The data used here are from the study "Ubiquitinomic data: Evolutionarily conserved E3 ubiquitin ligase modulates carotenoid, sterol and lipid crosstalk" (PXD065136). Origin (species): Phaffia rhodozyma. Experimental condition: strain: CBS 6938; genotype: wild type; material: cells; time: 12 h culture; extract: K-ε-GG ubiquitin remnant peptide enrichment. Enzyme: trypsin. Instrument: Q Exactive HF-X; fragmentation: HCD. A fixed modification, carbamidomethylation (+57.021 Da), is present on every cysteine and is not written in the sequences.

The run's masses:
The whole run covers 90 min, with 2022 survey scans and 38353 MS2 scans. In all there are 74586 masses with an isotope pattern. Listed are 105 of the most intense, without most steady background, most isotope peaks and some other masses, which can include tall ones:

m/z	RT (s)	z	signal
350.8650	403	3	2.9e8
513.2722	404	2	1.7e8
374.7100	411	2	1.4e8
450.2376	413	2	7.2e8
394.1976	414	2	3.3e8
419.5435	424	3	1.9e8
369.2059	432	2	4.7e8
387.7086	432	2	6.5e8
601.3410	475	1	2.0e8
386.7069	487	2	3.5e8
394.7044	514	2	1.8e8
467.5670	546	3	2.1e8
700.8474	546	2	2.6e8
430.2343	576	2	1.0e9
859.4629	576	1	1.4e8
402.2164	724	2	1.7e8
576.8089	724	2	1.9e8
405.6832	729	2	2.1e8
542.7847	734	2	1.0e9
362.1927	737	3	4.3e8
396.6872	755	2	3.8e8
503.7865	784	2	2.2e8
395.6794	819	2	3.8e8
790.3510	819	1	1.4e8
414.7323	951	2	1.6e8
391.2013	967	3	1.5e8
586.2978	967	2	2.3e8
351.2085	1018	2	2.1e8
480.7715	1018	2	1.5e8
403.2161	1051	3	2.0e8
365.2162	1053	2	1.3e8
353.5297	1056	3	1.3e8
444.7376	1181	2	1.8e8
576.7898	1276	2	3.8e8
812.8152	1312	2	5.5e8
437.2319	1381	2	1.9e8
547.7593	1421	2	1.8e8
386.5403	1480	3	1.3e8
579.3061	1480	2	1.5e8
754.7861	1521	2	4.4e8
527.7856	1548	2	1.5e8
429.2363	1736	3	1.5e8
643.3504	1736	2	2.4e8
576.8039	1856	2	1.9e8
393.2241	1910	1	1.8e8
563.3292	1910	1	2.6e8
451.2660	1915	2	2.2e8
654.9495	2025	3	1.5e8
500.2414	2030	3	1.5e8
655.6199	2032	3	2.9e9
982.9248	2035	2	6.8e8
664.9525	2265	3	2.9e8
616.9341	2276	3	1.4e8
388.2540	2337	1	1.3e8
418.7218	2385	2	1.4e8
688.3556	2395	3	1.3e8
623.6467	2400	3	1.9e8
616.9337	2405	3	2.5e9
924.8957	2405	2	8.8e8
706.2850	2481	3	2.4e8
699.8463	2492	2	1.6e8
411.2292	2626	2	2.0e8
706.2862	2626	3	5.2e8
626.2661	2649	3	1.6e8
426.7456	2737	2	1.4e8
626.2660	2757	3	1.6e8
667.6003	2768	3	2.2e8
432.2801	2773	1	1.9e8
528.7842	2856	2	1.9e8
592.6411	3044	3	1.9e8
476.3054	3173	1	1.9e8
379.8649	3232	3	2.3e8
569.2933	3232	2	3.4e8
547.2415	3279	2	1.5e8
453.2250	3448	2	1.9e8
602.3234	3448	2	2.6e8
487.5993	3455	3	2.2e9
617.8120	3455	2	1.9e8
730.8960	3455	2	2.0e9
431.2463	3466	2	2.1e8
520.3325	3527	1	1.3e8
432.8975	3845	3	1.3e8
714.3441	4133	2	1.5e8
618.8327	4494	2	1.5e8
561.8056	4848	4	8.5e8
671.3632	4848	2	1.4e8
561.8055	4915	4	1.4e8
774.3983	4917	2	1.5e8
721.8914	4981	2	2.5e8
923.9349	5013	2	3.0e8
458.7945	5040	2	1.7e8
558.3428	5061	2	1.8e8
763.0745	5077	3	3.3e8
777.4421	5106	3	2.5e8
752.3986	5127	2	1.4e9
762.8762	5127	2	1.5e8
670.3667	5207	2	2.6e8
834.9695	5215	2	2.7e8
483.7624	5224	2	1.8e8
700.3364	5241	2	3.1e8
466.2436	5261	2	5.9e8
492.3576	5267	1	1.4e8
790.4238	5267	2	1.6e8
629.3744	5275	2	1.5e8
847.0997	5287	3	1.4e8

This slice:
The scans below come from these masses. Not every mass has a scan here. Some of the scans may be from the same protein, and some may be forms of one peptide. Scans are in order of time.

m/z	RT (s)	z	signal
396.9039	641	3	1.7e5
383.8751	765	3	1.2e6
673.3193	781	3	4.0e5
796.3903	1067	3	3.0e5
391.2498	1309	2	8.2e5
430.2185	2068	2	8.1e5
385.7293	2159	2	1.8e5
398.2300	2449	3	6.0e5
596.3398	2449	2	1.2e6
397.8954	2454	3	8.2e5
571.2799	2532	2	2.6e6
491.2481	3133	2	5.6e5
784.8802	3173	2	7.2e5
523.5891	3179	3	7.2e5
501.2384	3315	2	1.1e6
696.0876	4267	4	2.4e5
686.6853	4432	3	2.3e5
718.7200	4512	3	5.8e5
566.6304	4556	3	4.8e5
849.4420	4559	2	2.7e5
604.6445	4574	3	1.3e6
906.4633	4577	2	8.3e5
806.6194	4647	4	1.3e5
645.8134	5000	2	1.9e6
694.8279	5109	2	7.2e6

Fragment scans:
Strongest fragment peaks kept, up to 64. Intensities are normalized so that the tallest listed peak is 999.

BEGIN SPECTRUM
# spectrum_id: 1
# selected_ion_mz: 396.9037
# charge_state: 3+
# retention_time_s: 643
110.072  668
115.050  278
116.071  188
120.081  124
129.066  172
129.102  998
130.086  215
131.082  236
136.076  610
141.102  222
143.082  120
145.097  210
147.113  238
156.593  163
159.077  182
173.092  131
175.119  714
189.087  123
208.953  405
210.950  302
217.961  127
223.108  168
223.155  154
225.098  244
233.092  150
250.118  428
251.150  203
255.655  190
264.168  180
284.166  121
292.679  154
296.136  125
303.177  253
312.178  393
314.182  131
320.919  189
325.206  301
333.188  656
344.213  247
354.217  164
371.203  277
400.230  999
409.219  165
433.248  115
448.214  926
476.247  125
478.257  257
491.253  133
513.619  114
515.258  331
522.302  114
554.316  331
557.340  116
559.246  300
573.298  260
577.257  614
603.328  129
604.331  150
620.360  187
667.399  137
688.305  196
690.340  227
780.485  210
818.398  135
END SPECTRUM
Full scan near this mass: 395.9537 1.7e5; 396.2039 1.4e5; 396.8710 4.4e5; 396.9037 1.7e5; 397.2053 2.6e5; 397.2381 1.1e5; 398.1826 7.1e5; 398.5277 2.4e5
Peptide matches: {"ASHLLIK[+114.0429]HR": "almost certain, 99%"}
Source protein: Peptidyl-prolyl cis-trans isomerase (A0A0F7SGR6, Phaffia rhodozyma)
Fragment ions: 110.072 is H immonium; 131.082 is a2+; 156.593 is y2++; 159.077 is b2+; 175.119 is y1+; 296.136 is b3+; 312.178 is y2+; 344.213 is y7+++; 409.219 is b4+; 522.302 is b5+; 554.316 is y3+; 667.399 is y4+; 780.485 is y5+

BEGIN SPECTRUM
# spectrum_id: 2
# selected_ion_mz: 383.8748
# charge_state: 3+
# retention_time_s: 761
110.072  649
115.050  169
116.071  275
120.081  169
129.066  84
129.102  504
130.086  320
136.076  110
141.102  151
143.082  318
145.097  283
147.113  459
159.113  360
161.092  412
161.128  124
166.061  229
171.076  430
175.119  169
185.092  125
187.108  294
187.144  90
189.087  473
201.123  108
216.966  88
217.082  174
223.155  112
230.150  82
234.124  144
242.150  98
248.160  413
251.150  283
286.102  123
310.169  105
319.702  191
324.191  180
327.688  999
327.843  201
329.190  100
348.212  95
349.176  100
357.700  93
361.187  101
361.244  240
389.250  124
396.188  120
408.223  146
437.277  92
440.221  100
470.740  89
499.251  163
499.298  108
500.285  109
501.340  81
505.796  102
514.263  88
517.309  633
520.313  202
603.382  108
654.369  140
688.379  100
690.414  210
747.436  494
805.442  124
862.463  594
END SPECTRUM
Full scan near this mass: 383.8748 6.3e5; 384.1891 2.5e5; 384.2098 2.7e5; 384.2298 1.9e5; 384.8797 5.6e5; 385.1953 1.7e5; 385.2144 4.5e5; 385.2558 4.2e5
Peptide matches: {"VSTDGSK[+114.0429]LTK": "almost certain, 99%"}
Source protein: 40S ribosomal protein S7 (A0A0F7SW97, Phaffia rhodozyma)
Fragment ions: 116.071 is y2-NH3++; 129.102 is y1-H2O+; 130.086 is y1-NH3+; 147.113 is y1+; 159.113 is a2+; 187.108 is b2+; 230.150 is y2-H2O+; 248.160 is y2+; 361.244 is y3+; 500.285 is int. GSK[+114.0429]L; 603.382 is y4+; 690.414 is y5+; 747.436 is y6+; 862.463 is y7+

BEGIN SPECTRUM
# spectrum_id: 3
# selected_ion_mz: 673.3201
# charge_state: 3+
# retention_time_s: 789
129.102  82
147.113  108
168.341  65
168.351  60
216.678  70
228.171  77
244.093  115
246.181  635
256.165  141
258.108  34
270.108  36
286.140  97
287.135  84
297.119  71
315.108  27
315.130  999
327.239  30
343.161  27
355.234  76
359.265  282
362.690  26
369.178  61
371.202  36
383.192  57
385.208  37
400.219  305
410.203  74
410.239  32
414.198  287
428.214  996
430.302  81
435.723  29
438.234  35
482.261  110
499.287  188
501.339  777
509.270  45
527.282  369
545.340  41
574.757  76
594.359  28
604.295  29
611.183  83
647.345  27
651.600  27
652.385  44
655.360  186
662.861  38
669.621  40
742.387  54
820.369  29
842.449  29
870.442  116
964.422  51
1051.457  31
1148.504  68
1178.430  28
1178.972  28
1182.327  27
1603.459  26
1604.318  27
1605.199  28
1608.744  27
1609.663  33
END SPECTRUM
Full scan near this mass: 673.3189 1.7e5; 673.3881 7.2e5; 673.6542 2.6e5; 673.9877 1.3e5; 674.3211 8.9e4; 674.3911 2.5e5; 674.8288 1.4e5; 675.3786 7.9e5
Peptide matches: {"GATSRPTAQPSGSSESSGPEK": "highly likely, 90%"}
Source protein: Peptidyl-prolyl cis-trans isomerase (A0A0F7SGR6, Phaffia rhodozyma)
Fragment ions: 129.102 is y1-H2O+; 147.113 is y1+; 362.690 is b8-H2O++; 435.723 is b9++; 574.757 is y12++; 604.295 is y6+; 742.387 is b8+; 820.369 is y8+; 842.449 is a9+; 870.442 is b9+; 964.422 is y10+; 1051.457 is y11+; 1148.504 is y12+

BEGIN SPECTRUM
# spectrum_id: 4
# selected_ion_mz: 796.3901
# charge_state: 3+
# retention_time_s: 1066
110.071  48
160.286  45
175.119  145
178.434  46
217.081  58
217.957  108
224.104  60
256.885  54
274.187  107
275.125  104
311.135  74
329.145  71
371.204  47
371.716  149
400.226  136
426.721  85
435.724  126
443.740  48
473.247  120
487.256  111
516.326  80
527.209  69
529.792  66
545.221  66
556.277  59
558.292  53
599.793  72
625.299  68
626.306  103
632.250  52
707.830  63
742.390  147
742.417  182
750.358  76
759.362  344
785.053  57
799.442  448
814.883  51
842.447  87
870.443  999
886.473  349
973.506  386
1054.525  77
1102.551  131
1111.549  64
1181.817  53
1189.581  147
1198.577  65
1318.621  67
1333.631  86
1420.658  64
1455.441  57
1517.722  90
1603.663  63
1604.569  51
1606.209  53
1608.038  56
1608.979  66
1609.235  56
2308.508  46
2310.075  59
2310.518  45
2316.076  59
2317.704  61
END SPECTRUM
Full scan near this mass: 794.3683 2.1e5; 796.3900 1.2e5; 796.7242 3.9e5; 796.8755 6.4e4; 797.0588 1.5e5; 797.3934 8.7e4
Relative to scan 3, the neutral mass is about 369.21 Da heavier. The peaks in common include scan 3's b8+, b9+ and b9++. Moved by the same mass: that scan's y1+ to 516.326 (y3+ here), y6+ to 973.506 (y8+ here), y8+ to 1189.581 (y10+ here), y10+ to 1333.631 (y12+ here), y11+ to 1420.658 (y13+ here).
Peptide matches: {"GATSRPTAQPSGSSESSGPEK[+114.0429]VR": "almost certain, 99%"}
Source protein: Peptidyl-prolyl cis-trans isomerase (A0A0F7SGR6, Phaffia rhodozyma)
Fragment ions: 175.119 is y1+; 217.081 is int. SE; 274.187 is y2+; 329.145 is int. PSGS; 371.716 is y5++; 400.226 is y6++; 426.721 is b9-H2O++; 435.724 is b9++; 443.740 is y7++; 473.247 is b5+; 487.256 is y8++; 516.326 is y3+; 545.221 is int. PSGSSE; 556.277 is b12++; 599.793 is b13++; 707.830 is b15++; 742.390 is b8+; 742.417 is y5+; 750.358 is y14-H2O++; 759.362 is y14++; 799.442 is y6+; 814.883 is y15-NH3++; 842.447 is a9+; 870.443 is b9+; 886.473 is y7+; 973.506 is y8+; 1054.525 is b11+; 1102.551 is y9+; 1111.549 is b12+; 1189.581 is y10+; 1198.577 is b13+; 1333.631 is y12+; 1420.658 is y13+; 1517.722 is y14+

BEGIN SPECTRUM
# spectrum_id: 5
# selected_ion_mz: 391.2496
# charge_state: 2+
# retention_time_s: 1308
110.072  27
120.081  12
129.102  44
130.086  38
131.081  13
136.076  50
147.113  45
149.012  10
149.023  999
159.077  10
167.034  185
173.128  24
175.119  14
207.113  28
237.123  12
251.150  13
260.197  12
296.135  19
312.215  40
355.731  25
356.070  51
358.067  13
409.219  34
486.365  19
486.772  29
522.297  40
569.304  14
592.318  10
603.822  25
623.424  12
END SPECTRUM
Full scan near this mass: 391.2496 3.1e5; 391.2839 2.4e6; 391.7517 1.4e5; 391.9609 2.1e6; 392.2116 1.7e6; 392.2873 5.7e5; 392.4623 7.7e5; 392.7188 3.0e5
Relative to scan 1, the neutral mass is about 407.20 Da lighter. Shared peaks include scan 1's b2+, b3+ and b4+. Shifted by that mass: scan 1's y3+ to 147.113 (y1+ here), y4+ to 260.197 (y2+ here).
Peptide matches: {"ASHLLIK": "almost certain, 99%"}
Source protein: Peptidyl-prolyl cis-trans isomerase (A0A0F7SGR6, Phaffia rhodozyma)
Fragment ions: 110.072 is H immonium; 129.102 is y1-H2O+; 130.086 is y1-NH3+; 131.081 is a2+; 147.113 is y1+; 159.077 is b2+; 260.197 is y2+; 296.135 is b3+; 312.215 is y5++; 355.731 is y6++; 409.219 is b4+; 486.365 is y4+; 623.424 is y5+

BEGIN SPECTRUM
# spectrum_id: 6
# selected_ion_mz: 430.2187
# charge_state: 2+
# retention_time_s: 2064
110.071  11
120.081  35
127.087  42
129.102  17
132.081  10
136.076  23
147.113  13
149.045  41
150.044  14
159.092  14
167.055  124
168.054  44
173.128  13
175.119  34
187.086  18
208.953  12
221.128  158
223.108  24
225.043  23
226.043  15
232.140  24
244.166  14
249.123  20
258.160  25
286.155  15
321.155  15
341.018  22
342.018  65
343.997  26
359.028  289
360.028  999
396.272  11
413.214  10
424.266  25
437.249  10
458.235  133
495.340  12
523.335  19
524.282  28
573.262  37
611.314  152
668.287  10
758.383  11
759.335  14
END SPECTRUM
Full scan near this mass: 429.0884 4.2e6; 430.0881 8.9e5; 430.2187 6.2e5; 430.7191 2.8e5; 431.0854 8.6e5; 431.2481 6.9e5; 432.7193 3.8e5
Peptide matches: {"TFSSVYR": "highly likely, 90%"}
Source protein: 40S ribosomal protein S7 (A0A0F7SW97, Phaffia rhodozyma)
Fragment ions: 120.081 is F immonium; 136.076 is Y immonium; 175.119 is y1+; 221.128 is a2+; 249.123 is b2+; 321.155 is y2-NH3+; 437.249 is y3+; 524.282 is y4+; 611.314 is y5+; 758.383 is y6+

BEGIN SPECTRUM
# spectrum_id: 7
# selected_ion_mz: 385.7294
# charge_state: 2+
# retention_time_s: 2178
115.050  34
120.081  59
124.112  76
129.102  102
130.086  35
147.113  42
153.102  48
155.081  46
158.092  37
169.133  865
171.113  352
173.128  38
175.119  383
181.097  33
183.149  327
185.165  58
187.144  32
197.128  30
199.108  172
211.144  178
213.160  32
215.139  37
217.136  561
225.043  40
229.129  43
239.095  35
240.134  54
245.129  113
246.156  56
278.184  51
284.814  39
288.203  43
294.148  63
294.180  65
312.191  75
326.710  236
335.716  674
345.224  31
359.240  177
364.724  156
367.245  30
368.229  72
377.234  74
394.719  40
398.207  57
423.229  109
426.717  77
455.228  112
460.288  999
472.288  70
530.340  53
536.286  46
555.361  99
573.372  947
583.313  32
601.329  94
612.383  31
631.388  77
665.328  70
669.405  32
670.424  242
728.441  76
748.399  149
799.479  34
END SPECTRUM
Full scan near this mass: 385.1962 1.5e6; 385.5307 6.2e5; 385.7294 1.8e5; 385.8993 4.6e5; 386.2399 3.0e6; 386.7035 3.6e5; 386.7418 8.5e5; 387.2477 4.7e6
Peptide matches: {"TGGPLGIR": "highly likely, 90%"}
Source protein: Uncharacterized protein (A0A0F7SNV1, Phaffia rhodozyma)
Fragment ions: 158.092 is y1-NH3+; 175.119 is y1+; 278.184 is y5++; 288.203 is y2+; 345.224 is y3+; 555.361 is y5+; 612.383 is y6+; 669.405 is y7+

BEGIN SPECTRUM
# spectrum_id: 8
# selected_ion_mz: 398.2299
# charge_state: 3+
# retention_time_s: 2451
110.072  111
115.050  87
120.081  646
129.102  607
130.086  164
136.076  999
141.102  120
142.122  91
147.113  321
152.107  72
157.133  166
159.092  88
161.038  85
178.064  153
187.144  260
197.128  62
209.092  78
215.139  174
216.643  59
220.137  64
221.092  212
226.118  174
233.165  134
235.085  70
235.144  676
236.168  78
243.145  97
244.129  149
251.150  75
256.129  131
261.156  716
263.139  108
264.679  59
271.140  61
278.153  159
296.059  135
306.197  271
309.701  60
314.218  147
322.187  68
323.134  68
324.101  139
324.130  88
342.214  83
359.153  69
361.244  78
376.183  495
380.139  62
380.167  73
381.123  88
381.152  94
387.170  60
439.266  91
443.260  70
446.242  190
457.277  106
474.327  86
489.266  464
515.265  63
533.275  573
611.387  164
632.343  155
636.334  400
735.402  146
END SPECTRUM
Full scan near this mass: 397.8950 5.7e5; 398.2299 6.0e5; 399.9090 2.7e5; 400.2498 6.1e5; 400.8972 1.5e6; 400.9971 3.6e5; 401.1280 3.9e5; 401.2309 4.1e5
Peptide matches: {"LTK[+114.0429]VFLDNK as its M+1 isotope": "almost certain, 99%"}
Source protein: 40S ribosomal protein S7 (A0A0F7SW97, Phaffia rhodozyma)
Fragment ions: 120.081 is F immonium; 129.102 is y1-H2O+; 130.086 is y1-NH3+; 147.113 is y1+; 187.144 is a2+; 197.128 is b2-H2O+; 215.139 is b2+; 220.137 is b3-H2O++; 243.145 is y2-H2O+; 244.129 is y2-NH3+; 261.156 is y2+; 359.153 is y3-NH3+; 376.183 is y3+; 439.266 is b3-H2O+; 443.260 is int. TK[+114.0429]V; 457.277 is b3+; 489.266 is y4+; 636.334 is y5+; 735.402 is y6+

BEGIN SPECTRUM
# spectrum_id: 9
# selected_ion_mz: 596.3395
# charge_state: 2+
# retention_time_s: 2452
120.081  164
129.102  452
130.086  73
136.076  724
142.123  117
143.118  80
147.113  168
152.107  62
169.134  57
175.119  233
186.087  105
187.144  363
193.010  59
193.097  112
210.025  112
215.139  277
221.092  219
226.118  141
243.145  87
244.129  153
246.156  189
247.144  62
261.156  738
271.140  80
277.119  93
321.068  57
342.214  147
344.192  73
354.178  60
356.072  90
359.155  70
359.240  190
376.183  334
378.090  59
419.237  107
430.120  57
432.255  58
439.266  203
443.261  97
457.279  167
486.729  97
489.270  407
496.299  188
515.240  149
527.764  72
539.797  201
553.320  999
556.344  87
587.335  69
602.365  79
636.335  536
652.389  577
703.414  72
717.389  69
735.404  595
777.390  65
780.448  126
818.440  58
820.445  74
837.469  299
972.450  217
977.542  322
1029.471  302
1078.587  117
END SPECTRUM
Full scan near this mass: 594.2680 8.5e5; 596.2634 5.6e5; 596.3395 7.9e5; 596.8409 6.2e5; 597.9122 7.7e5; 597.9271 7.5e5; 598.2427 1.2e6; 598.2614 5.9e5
Peptide matches: {"LTK[+114.0429]VFLDNK": "almost certain, 99%"}
Source protein: 40S ribosomal protein S7 (A0A0F7SW97, Phaffia rhodozyma)
Fragment ions: 120.081 is F immonium; 129.102 is y1-H2O+; 130.086 is y1-NH3+; 147.113 is y1+; 187.144 is a2+; 215.139 is b2+; 243.145 is y2-H2O+; 244.129 is y2-NH3+; 247.144 is int. VF; 261.156 is y2+; 342.214 is int. K[+114.0429]V; 344.192 is int. TK[+114.0429]; 359.155 is y3-NH3+; 376.183 is y3+; 439.266 is b3-H2O+; 443.261 is int. TK[+114.0429]V; 457.279 is b3+; 489.270 is y4+; 539.797 is y8++; 556.344 is b4+; 587.335 is precursor-H2O++; 602.365 is int. K[+114.0429]VFL; 636.335 is y5+; 703.414 is b5+; 717.389 is y6-H2O+; 735.404 is y6+; 977.542 is y7+; 1078.587 is y8+

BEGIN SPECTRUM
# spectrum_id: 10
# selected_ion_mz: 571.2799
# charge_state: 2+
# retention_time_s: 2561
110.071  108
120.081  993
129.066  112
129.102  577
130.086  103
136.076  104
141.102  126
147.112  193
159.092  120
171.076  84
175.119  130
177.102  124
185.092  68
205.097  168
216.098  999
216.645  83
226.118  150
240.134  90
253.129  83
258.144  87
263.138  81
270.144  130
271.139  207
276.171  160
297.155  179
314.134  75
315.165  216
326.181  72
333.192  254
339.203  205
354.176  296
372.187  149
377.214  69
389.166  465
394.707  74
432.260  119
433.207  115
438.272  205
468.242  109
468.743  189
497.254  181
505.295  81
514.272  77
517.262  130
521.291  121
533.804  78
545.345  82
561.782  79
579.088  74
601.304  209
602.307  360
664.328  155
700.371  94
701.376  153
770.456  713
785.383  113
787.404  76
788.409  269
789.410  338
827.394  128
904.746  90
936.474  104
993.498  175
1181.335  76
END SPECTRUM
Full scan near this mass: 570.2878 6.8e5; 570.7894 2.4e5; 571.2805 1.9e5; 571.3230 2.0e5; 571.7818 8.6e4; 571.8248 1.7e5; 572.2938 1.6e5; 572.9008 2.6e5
Peptide matches: {"TNVYFKPSEG": "almost certain, 99%"}
Source protein: NADH-ubiquinone oxidoreductase (A0A0F7SS84, Phaffia rhodozyma)
Fragment ions: 120.081 is F immonium; 136.076 is Y immonium; 216.098 is b2+; 297.155 is b3-H2O+; 314.134 is int. PSE; 315.165 is b3+; 389.166 is y4+; 517.262 is y5+; 664.328 is y6+; 827.394 is y7+
Probably mixed in: FGFSVSHTTR/2 at m/z 569.79, with 175.119 is y1+; 205.097 is b2+; 377.214 is y3+; 514.272 is y4+; 601.304 is y5+; 700.371 is y6+; 787.404 is y7+

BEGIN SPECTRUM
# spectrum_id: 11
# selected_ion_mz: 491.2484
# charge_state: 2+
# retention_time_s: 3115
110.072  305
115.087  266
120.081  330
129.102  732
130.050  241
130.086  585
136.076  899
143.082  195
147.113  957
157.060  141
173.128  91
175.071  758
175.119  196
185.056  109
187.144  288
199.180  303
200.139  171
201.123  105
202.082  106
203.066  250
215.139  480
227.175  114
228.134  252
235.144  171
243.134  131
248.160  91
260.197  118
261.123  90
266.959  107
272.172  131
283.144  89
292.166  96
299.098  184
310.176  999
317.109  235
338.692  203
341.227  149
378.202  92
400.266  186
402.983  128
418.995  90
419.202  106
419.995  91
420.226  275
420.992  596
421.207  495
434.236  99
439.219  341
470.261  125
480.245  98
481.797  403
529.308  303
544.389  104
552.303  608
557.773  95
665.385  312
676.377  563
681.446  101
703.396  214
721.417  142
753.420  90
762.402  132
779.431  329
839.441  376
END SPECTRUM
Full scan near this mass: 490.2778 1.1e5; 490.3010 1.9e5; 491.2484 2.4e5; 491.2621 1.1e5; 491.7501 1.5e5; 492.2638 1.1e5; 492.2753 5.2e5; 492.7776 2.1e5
Peptide matches: {"DSNLLEYK": "almost certain, 99%"}
Source protein: 40S ribosomal protein S7 (A0A0F7SW97, Phaffia rhodozyma)
Fragment ions: 129.102 is y1-H2O+; 130.086 is y1-NH3+; 136.076 is Y immonium; 147.113 is y1+; 175.071 is a2+; 185.056 is b2-H2O+; 199.180 is int. LL-CO; 200.139 is int. NL-CO; 202.082 is int. SN; 203.066 is b2+; 215.139 is int. LE-CO; 227.175 is int. LL; 228.134 is int. NL; 243.134 is int. LE; 292.166 is y2-H2O+; 299.098 is b3-H2O+; 310.176 is y2+; 317.109 is b3+; 421.207 is y3-H2O+; 439.219 is y3+; 470.261 is int. NLLE; 552.303 is y4+; 665.385 is y5+; 762.402 is y6-NH3+; 779.431 is y6+

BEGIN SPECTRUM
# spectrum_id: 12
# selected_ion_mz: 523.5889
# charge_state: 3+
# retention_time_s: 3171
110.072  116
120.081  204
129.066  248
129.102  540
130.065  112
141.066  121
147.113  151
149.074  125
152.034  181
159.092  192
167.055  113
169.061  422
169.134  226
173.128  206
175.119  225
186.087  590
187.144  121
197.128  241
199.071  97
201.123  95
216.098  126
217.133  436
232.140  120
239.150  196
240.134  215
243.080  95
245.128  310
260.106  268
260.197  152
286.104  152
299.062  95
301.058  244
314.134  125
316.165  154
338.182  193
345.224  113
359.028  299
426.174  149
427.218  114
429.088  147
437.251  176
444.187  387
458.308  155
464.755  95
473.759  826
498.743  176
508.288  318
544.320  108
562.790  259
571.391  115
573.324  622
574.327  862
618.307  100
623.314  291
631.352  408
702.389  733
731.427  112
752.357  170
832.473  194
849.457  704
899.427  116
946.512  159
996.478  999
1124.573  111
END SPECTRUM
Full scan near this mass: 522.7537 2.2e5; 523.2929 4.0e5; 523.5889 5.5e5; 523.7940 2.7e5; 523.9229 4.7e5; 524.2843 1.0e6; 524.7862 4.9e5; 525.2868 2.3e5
Peptide matches: {"GQMQKPFEDAVYR": "almost certain, 99%"}
Source protein: Peptidyl-prolyl cis-trans isomerase (A0A0F7SGR6, Phaffia rhodozyma)
Fragment ions: 120.081 is F immonium; 169.061 is b2-NH3+; 175.119 is y1+; 186.087 is b2+; 338.182 is y2+; 437.251 is y3+; 498.743 is y8++; 508.288 is y4+; 562.790 is y9++; 618.307 is y10-NH3++; 623.314 is y5+; 752.357 is y6+; 899.427 is y7+; 996.478 is y8+; 1124.573 is y9+
Probably mixed in: TNTCILLGR/2 at m/z 524.28, with 216.098 is b2+; 232.140 is y2+; 345.224 is y3+; 458.308 is y4+; 571.391 is y5+; 731.427 is y6+; 832.473 is y7+; 946.512 is y8+

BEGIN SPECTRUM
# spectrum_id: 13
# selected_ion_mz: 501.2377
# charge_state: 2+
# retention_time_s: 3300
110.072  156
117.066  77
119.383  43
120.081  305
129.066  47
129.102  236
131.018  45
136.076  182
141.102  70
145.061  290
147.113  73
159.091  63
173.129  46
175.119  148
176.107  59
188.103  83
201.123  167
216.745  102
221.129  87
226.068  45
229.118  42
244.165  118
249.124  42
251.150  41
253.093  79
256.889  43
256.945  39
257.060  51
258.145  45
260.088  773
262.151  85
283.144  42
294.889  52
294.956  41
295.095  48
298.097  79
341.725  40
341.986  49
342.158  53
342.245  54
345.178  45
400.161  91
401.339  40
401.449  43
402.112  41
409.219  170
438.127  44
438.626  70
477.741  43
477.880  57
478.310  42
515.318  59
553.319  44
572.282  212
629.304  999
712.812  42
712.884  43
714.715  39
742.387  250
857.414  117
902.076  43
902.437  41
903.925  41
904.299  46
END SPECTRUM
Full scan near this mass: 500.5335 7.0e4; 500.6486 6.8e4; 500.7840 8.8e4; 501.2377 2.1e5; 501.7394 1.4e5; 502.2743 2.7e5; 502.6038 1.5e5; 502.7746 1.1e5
Peptide matches: {"SGDLGYFSR": "almost certain, 99%"}
Source protein: Peptidyl-prolyl cis-trans isomerase (A0A0F7SGR6, Phaffia rhodozyma)
Fragment ions: 117.066 is a2+; 120.081 is F immonium; 136.076 is Y immonium; 145.061 is b2+; 175.119 is y1+; 201.123 is int. DL-CO; 229.118 is int. DL; 260.088 is b3+; 262.151 is y2+; 409.219 is y3+; 572.282 is y4+; 629.304 is y5+; 742.387 is y6+; 857.414 is y7+

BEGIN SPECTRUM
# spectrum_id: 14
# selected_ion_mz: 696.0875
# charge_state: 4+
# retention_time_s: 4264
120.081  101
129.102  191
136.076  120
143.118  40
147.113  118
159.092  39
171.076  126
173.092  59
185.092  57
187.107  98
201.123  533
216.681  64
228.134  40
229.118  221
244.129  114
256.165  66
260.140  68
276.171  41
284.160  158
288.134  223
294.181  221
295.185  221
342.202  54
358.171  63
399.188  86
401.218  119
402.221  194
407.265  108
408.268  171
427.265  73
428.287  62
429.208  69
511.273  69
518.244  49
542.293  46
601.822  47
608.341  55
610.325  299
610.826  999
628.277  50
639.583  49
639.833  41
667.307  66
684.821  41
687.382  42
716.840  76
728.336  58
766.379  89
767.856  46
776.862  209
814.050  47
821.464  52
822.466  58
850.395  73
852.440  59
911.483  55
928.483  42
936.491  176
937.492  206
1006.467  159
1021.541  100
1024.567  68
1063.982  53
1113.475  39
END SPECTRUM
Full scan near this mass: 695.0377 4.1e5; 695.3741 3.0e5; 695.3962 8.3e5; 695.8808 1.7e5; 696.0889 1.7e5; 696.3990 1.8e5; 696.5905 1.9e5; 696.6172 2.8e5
Peptide matches: {"DILAK[+114.0429]DPSQFPSLAAAESHCSSHAK": "highly likely, 90%"}
Source protein: Peptidyl-prolyl cis-trans isomerase (A0A0F7SGR6, Phaffia rhodozyma)
Fragment ions: 120.081 is F immonium; 129.102 is y1-H2O+; 147.113 is y1+; 201.123 is a2+; 229.118 is b2+; 256.165 is int. LAA; 342.202 is b3+; 427.265 is int. LAK[+114.0429]; 429.208 is int. AK[+114.0429]D; 518.244 is y15+++; 542.293 is int. LAK[+114.0429]D; 628.277 is y12++; 684.821 is y13++; 728.336 is y14++; 767.856 is y15-H2O++; 776.862 is y15++; 814.050 is y22+++; 850.395 is y16++; 1006.467 is y19++; 1063.982 is y20++; 1113.475 is y10+

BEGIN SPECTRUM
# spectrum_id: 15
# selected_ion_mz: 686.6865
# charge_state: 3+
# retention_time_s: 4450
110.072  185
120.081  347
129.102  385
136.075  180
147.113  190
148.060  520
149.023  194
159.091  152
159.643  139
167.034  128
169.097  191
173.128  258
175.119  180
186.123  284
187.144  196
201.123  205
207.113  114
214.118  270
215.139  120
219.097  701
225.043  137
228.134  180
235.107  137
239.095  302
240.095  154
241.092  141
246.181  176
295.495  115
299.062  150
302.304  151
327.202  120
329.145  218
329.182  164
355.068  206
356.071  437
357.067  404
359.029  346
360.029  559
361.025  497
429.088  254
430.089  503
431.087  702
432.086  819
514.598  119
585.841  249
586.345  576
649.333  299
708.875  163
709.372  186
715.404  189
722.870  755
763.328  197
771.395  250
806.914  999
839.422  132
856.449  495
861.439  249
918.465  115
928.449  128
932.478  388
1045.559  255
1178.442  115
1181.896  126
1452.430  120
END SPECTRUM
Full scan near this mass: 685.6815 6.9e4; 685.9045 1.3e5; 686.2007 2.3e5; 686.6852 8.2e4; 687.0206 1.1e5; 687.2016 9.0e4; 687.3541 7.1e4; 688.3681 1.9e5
Peptide matches: {"RLTGK[+114.0429]DVHFEFPAVQAE": "almost certain, 99%"}
Source protein: 40S ribosomal protein S7 (A0A0F7SW97, Phaffia rhodozyma)
Fragment ions: 110.072 is H immonium; 120.081 is F immonium; 148.060 is y1+; 186.123 is b3++; 219.097 is y2+; 329.145 is y3-H2O+; 649.333 is b10++; 722.870 is b11++; 771.395 is b12++; 806.914 is b13++; 856.449 is b14++

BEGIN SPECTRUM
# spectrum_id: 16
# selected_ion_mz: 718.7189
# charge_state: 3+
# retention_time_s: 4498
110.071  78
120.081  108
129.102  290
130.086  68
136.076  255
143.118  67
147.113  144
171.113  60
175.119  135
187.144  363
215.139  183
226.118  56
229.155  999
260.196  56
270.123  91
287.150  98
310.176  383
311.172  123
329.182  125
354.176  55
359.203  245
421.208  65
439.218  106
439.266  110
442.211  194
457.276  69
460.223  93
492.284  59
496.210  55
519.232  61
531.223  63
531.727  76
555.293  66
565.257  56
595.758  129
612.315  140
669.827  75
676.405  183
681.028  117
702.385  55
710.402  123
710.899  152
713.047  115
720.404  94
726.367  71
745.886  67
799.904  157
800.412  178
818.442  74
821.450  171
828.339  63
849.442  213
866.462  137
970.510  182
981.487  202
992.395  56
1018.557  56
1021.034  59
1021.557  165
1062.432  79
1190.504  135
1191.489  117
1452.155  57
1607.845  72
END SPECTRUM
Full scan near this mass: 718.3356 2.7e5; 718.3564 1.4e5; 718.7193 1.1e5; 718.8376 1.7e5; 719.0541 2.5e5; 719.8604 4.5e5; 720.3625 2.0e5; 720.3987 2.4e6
Against scan 9, this peptide measures about 962.47 Da heavier. The peaks in common include that scan's b2+, b3+ and y1+. Shifted by that mass, divided by the ion's charge: scan 9's y8++ to 1021.034 (y16++ here).
Peptide matches: {"LTK[+114.0429]VFLDNKDSNLLEYK": "almost certain, 99%"}
Source protein: 40S ribosomal protein S7 (A0A0F7SW97, Phaffia rhodozyma)
Fragment ions: 120.081 is F immonium; 129.102 is y1-H2O+; 130.086 is y1-NH3+; 136.076 is Y immonium; 147.113 is y1+; 187.144 is a2+; 215.139 is b2+; 310.176 is y2+; 421.208 is y3-H2O+; 439.218 is y3+; 439.266 is b3-H2O+; 457.276 is b3+; 555.293 is y9++; 612.315 is y10++; 669.827 is y11++; 681.028 is y16+++; 713.047 is precursor-NH3+++; 726.367 is y12++; 799.904 is y13++; 800.412 is y13++ M+1; 849.442 is y14++; 866.462 is y7+; 970.510 is y15++; 981.487 is y8+; 1021.034 is y16++

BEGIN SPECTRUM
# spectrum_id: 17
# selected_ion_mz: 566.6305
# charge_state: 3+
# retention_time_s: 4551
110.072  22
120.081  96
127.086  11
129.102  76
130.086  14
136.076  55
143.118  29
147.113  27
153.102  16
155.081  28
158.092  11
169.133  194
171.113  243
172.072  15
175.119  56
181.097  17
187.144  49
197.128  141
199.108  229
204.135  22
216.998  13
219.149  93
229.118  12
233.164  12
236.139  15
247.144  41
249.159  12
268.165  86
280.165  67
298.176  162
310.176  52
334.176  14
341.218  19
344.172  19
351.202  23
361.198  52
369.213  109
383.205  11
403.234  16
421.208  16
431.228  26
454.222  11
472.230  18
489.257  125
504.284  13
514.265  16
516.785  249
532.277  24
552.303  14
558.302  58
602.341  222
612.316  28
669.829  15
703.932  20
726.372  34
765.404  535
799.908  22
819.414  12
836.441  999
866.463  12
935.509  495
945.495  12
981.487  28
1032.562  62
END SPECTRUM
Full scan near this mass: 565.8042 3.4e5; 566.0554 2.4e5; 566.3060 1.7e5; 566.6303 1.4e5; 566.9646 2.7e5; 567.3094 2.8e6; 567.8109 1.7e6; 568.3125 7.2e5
Relative to scan 11, the neutral mass is about 716.39 Da heavier. Shared peaks include that scan's y1+, y2+ and y4+.
Peptide matches: {"VFLDNKDSNLLEYK": "highly likely, 90%"}
Source protein: 40S ribosomal protein S7 (A0A0F7SW97, Phaffia rhodozyma)
Fragment ions: 120.081 is F immonium; 129.102 is y1-H2O+; 130.086 is y1-NH3+; 136.076 is Y immonium; 147.113 is y1+; 219.149 is a2+; 247.144 is b2+; 310.176 is y2+; 421.208 is y3-H2O+; 552.303 is y4+; 612.316 is y10++; 669.829 is y11++; 726.372 is y12++; 799.908 is y13++; 866.463 is y7+; 981.487 is y8+
Probably mixed in: TPVAYIQWR/2 at m/z 567.31, with 175.119 is y1+; 199.108 is b2+; 298.176 is b3+; 361.198 is y2+; 369.213 is b4+; 489.257 is y3+; 532.277 is b5+; 602.341 is y4+; 765.404 is y5+; 836.441 is y6+; 935.509 is y7+; 1032.562 is y8+

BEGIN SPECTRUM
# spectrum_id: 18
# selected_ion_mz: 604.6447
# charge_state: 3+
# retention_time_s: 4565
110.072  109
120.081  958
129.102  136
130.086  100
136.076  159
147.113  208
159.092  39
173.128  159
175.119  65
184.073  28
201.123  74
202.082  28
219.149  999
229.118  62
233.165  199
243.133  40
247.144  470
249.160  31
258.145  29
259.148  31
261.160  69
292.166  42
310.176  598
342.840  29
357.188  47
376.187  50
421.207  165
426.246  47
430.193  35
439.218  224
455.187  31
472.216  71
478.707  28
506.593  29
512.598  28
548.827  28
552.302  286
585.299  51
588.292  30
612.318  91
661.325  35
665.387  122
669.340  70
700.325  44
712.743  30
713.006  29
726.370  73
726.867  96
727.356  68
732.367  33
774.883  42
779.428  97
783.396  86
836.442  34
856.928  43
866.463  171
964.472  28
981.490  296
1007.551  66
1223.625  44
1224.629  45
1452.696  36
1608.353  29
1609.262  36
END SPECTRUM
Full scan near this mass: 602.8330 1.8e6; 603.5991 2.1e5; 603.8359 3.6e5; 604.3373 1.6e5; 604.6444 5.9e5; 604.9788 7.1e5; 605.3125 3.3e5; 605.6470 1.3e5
Relative to scan 17, this peptide measures about 114.04 Da heavier. Shared peaks include scan 17's b2+, y1+, y2+, y4+, y7+ and y8+. Shifted by that mass, divided by the ion's charge: that scan's y10++ to 669.340, y12++ to 783.396, y13++ to 856.928.
Peptide matches: {"VFLDNK[+114.0429]DSNLLEYK": "almost certain, 99%"}
Source protein: 40S ribosomal protein S7 (A0A0F7SW97, Phaffia rhodozyma)
Fragment ions: 120.081 is F immonium; 129.102 is y1-H2O+; 130.086 is y1-NH3+; 136.076 is Y immonium; 147.113 is y1+; 184.073 is int. SN-H2O; 201.123 is int. LD-CO; 202.082 is int. SN; 219.149 is a2+; 229.118 is int. LD; 233.165 is int. FL-CO; 243.133 is int. LE; 247.144 is b2+; 261.160 is int. FL; 292.166 is y2-H2O+; 310.176 is y2+; 357.188 is int. NK[+114.0429]; 376.187 is int. FLD; 421.207 is y3-H2O+; 430.193 is int. DSNL; 439.218 is y3+; 472.216 is int. DNK[+114.0429]; 552.302 is y4+; 585.299 is int. LDNK[+114.0429]; 612.318 is y9++; 665.387 is y5+; 669.340 is y10++; 774.883 is y12-NH3++; 779.428 is y6+; 783.396 is y12++; 856.928 is y13++; 866.463 is y7+; 981.490 is y8+; 1223.625 is y9+; 1224.629 is y9+ M+1; 1452.696 is y11+

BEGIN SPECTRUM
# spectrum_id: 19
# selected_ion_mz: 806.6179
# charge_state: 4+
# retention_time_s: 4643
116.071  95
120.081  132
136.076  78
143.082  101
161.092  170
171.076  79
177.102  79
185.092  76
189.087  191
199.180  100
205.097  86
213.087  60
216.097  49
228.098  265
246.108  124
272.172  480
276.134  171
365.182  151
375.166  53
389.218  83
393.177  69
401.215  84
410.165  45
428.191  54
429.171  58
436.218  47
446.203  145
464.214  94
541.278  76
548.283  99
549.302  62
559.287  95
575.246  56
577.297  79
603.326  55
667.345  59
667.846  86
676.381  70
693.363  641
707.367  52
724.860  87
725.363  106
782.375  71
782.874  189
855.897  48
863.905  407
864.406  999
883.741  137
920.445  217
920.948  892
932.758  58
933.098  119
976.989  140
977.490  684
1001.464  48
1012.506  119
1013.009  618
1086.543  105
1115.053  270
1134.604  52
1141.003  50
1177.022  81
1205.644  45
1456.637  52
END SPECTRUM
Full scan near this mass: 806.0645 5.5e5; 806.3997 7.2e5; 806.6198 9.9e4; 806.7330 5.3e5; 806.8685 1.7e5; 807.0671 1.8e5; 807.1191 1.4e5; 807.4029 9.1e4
Peptide matches: {"DPSQFPSLAAAESHCSSHAK[+114.0429]SGDLGYFSR": "about even, 60%"}
Source protein: Peptidyl-prolyl cis-trans isomerase (A0A0F7SGR6, Phaffia rhodozyma), if the peptide is right
Fragment ions: 120.081 is F immonium; 136.076 is Y immonium; 185.092 is a2+; 213.087 is b2+; 410.165 is b4-H2O+; 575.246 is b5+; 725.363 is y6-NH3+; 883.741 is y24+++; 932.758 is y25+++; 933.098 is y25+++ M+1; 1001.464 is y9+; 1141.003 is y20++

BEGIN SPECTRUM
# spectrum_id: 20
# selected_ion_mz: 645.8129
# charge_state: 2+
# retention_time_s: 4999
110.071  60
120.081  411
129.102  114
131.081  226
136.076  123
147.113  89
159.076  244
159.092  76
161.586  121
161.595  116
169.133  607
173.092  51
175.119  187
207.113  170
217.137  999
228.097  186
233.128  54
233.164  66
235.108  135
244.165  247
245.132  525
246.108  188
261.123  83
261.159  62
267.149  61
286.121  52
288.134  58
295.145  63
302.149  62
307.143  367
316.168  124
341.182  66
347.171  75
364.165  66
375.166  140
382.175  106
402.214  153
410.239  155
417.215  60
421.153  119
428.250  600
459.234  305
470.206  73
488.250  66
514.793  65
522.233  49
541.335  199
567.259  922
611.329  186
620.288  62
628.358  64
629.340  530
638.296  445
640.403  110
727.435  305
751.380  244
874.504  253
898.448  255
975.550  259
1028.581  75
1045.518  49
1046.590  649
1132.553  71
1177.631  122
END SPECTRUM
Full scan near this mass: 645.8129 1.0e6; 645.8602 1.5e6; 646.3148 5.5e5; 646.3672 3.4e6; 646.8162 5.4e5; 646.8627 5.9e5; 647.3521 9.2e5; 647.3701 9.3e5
Peptide matches: {"SASFFLAPYCK": "almost certain, 99%"}
Source protein: NADH-ubiquinone oxidoreductase (A0A0F7SS84, Phaffia rhodozyma)
Fragment ions: 120.081 is F immonium; 129.102 is y1-H2O+; 131.081 is a2+; 136.076 is Y immonium; 147.113 is y1+; 159.076 is b2+; 228.097 is b3-H2O+; 246.108 is b3+; 307.143 is y2+; 364.165 is int. SFF-H2O; 375.166 is b4-H2O+; 382.175 is int. SFF; 421.153 is int. PYC; 470.206 is y3+; 522.233 is b5-H2O+; 567.259 is y4+; 638.296 is y5+; 751.380 is y6+; 898.448 is y7+; 1045.518 is y8+; 1132.553 is y9+
Probably mixed in: IMATFSVLPSPK/2 at m/z 645.86, with 244.165 is y2+; 245.132 is b2+; 316.168 is b3+; 417.215 is b4+; 428.250 is y4+; 541.335 is y5+; 640.403 is y6+; 727.435 is y7+; 874.504 is y8+; 975.550 is y9+; 1046.590 is y10+; 1177.631 is y11+

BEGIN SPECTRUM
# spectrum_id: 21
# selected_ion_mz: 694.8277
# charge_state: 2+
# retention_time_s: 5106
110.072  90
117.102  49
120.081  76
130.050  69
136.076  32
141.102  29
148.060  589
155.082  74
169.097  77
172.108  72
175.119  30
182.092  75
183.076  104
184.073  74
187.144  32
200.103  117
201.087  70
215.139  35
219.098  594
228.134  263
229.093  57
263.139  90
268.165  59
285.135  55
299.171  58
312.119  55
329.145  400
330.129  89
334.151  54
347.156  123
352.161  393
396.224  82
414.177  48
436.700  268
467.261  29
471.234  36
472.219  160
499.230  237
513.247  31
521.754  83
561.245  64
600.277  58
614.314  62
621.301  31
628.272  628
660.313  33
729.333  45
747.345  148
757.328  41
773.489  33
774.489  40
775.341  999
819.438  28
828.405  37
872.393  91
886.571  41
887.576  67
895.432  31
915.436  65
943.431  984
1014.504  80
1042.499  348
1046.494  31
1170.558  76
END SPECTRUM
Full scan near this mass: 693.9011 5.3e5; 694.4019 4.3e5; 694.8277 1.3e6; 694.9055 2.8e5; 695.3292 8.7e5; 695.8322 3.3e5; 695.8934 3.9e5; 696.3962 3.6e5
Compared with scan 15, this peptide measures about 669.40 Da lighter. Shared peaks include that scan's y1+ and y2+. Shifted by that mass, divided by the ion's charge: scan 15's b12++ to 436.700 (b7++ here), b13++ to 472.219 (b8++ here), b14++ to 521.754 (b9++ here).
Peptide matches: {"DVHFEFPAVQAE": "almost certain, 99%"}
Source protein: 40S ribosomal protein S7 (A0A0F7SW97, Phaffia rhodozyma)
Fragment ions: 110.072 is H immonium; 120.081 is F immonium; 130.050 is y1-H2O+; 141.102 is int. PA-CO; 148.060 is y1+; 169.097 is int. PA; 172.108 is int. QA-CO; 200.103 is int. QA; 201.087 is y2-H2O+; 219.098 is y2+; 228.134 is int. VQ; 268.165 is int. PAV; 285.135 is int. HF; 299.171 is int. AVQ; 329.145 is y3-H2O+; 330.129 is y3-NH3+; 334.151 is b3-H2O+; 347.156 is y3+; 352.161 is b3+; 396.224 is int. PAVQ; 414.177 is int. HFE; 436.700 is b7++; 467.261 is int. PAVQA; 471.234 is a4+; 472.219 is b8++; 499.230 is b4+; 513.247 is int. VHFE; 521.754 is b9++; 561.245 is int. HFEF; 600.277 is a5+; 614.314 is y6+; 621.301 is b11++; 628.272 is b5+; 747.345 is a6+; 757.328 is b6-H2O+; 775.341 is b6+; 872.393 is b7+; 915.436 is a8+; 943.431 is b8+; 1014.504 is a9+; 1042.499 is b9+; 1170.558 is b10+

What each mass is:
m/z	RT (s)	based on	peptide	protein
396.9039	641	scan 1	ASHLLIK[+114.0429]HR	Peptidyl-prolyl cis-trans isomerase (A0A0F7SGR6)
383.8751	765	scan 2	VSTDGSK[+114.0429]LTK	40S ribosomal protein S7 (A0A0F7SW97)
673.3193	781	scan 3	GATSRPTAQPSGSSESSGPEK	Peptidyl-prolyl cis-trans isomerase (A0A0F7SGR6)
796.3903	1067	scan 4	GATSRPTAQPSGSSESSGPEK[+114.0429]VR	Peptidyl-prolyl cis-trans isomerase (A0A0F7SGR6)
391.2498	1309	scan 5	ASHLLIK	Peptidyl-prolyl cis-trans isomerase (A0A0F7SGR6)
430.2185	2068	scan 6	TFSSVYR	40S ribosomal protein S7 (A0A0F7SW97)
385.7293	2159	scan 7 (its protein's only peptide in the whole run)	TGGPLGIR	Uncharacterized protein (A0A0F7SNV1) (rests on one peptide)
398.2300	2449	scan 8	LTK[+114.0429]VFLDNK as its M+1 isotope	40S ribosomal protein S7 (A0A0F7SW97)
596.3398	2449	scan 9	LTK[+114.0429]VFLDNK	40S ribosomal protein S7 (A0A0F7SW97)
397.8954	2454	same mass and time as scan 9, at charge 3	LTK[+114.0429]VFLDNK	40S ribosomal protein S7 (A0A0F7SW97)
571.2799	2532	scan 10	TNVYFKPSEG	NADH-ubiquinone oxidoreductase (A0A0F7SS84)
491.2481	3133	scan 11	DSNLLEYK	40S ribosomal protein S7 (A0A0F7SW97)
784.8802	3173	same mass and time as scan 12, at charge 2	GQMQKPFEDAVYR	Peptidyl-prolyl cis-trans isomerase (A0A0F7SGR6)
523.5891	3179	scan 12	GQMQKPFEDAVYR	Peptidyl-prolyl cis-trans isomerase (A0A0F7SGR6)
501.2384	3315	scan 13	SGDLGYFSR	Peptidyl-prolyl cis-trans isomerase (A0A0F7SGR6)
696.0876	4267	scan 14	DILAK[+114.0429]DPSQFPSLAAAESHCSSHAK	Peptidyl-prolyl cis-trans isomerase (A0A0F7SGR6)
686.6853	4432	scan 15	RLTGK[+114.0429]DVHFEFPAVQAE	40S ribosomal protein S7 (A0A0F7SW97)
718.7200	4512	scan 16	LTK[+114.0429]VFLDNKDSNLLEYK	40S ribosomal protein S7 (A0A0F7SW97)
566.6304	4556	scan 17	VFLDNKDSNLLEYK	40S ribosomal protein S7 (A0A0F7SW97)
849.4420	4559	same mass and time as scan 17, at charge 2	VFLDNKDSNLLEYK	40S ribosomal protein S7 (A0A0F7SW97)
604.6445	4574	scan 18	VFLDNK[+114.0429]DSNLLEYK	40S ribosomal protein S7 (A0A0F7SW97)
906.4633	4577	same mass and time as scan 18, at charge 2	VFLDNK[+114.0429]DSNLLEYK	40S ribosomal protein S7 (A0A0F7SW97)
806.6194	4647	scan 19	DPSQFPSLAAAESHCSSHAK[+114.0429]SGDLGYFSR (uncertain)	Peptidyl-prolyl cis-trans isomerase (A0A0F7SGR6), if the peptide is right
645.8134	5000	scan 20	SASFFLAPYCK	NADH-ubiquinone oxidoreductase (A0A0F7SS84)
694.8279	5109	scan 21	DVHFEFPAVQAE	40S ribosomal protein S7 (A0A0F7SW97)

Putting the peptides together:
- Scans 1, 3, 4, 5, 12, 13 and 14: 7 peptides of Peptidyl-prolyl cis-trans isomerase (A0A0F7SGR6, Phaffia rhodozyma). These scans cover residues 53-84 and 113-159 of its 182 residues. Scan 19 may belong here too.
- Scans 2, 6, 8, 9, 11, 15, 16, 17, 18 and 21: 8 peptides of 40S ribosomal protein S7 (A0A0F7SW97, Phaffia rhodozyma). These scans cover residues 147-170 and 173-196 of its 196 residues.
- Scans 10 and 20: 2 peptides of NADH-ubiquinone oxidoreductase (A0A0F7SS84, Phaffia rhodozyma). These scans cover residues 44-54 and 150-159 of its 159 residues.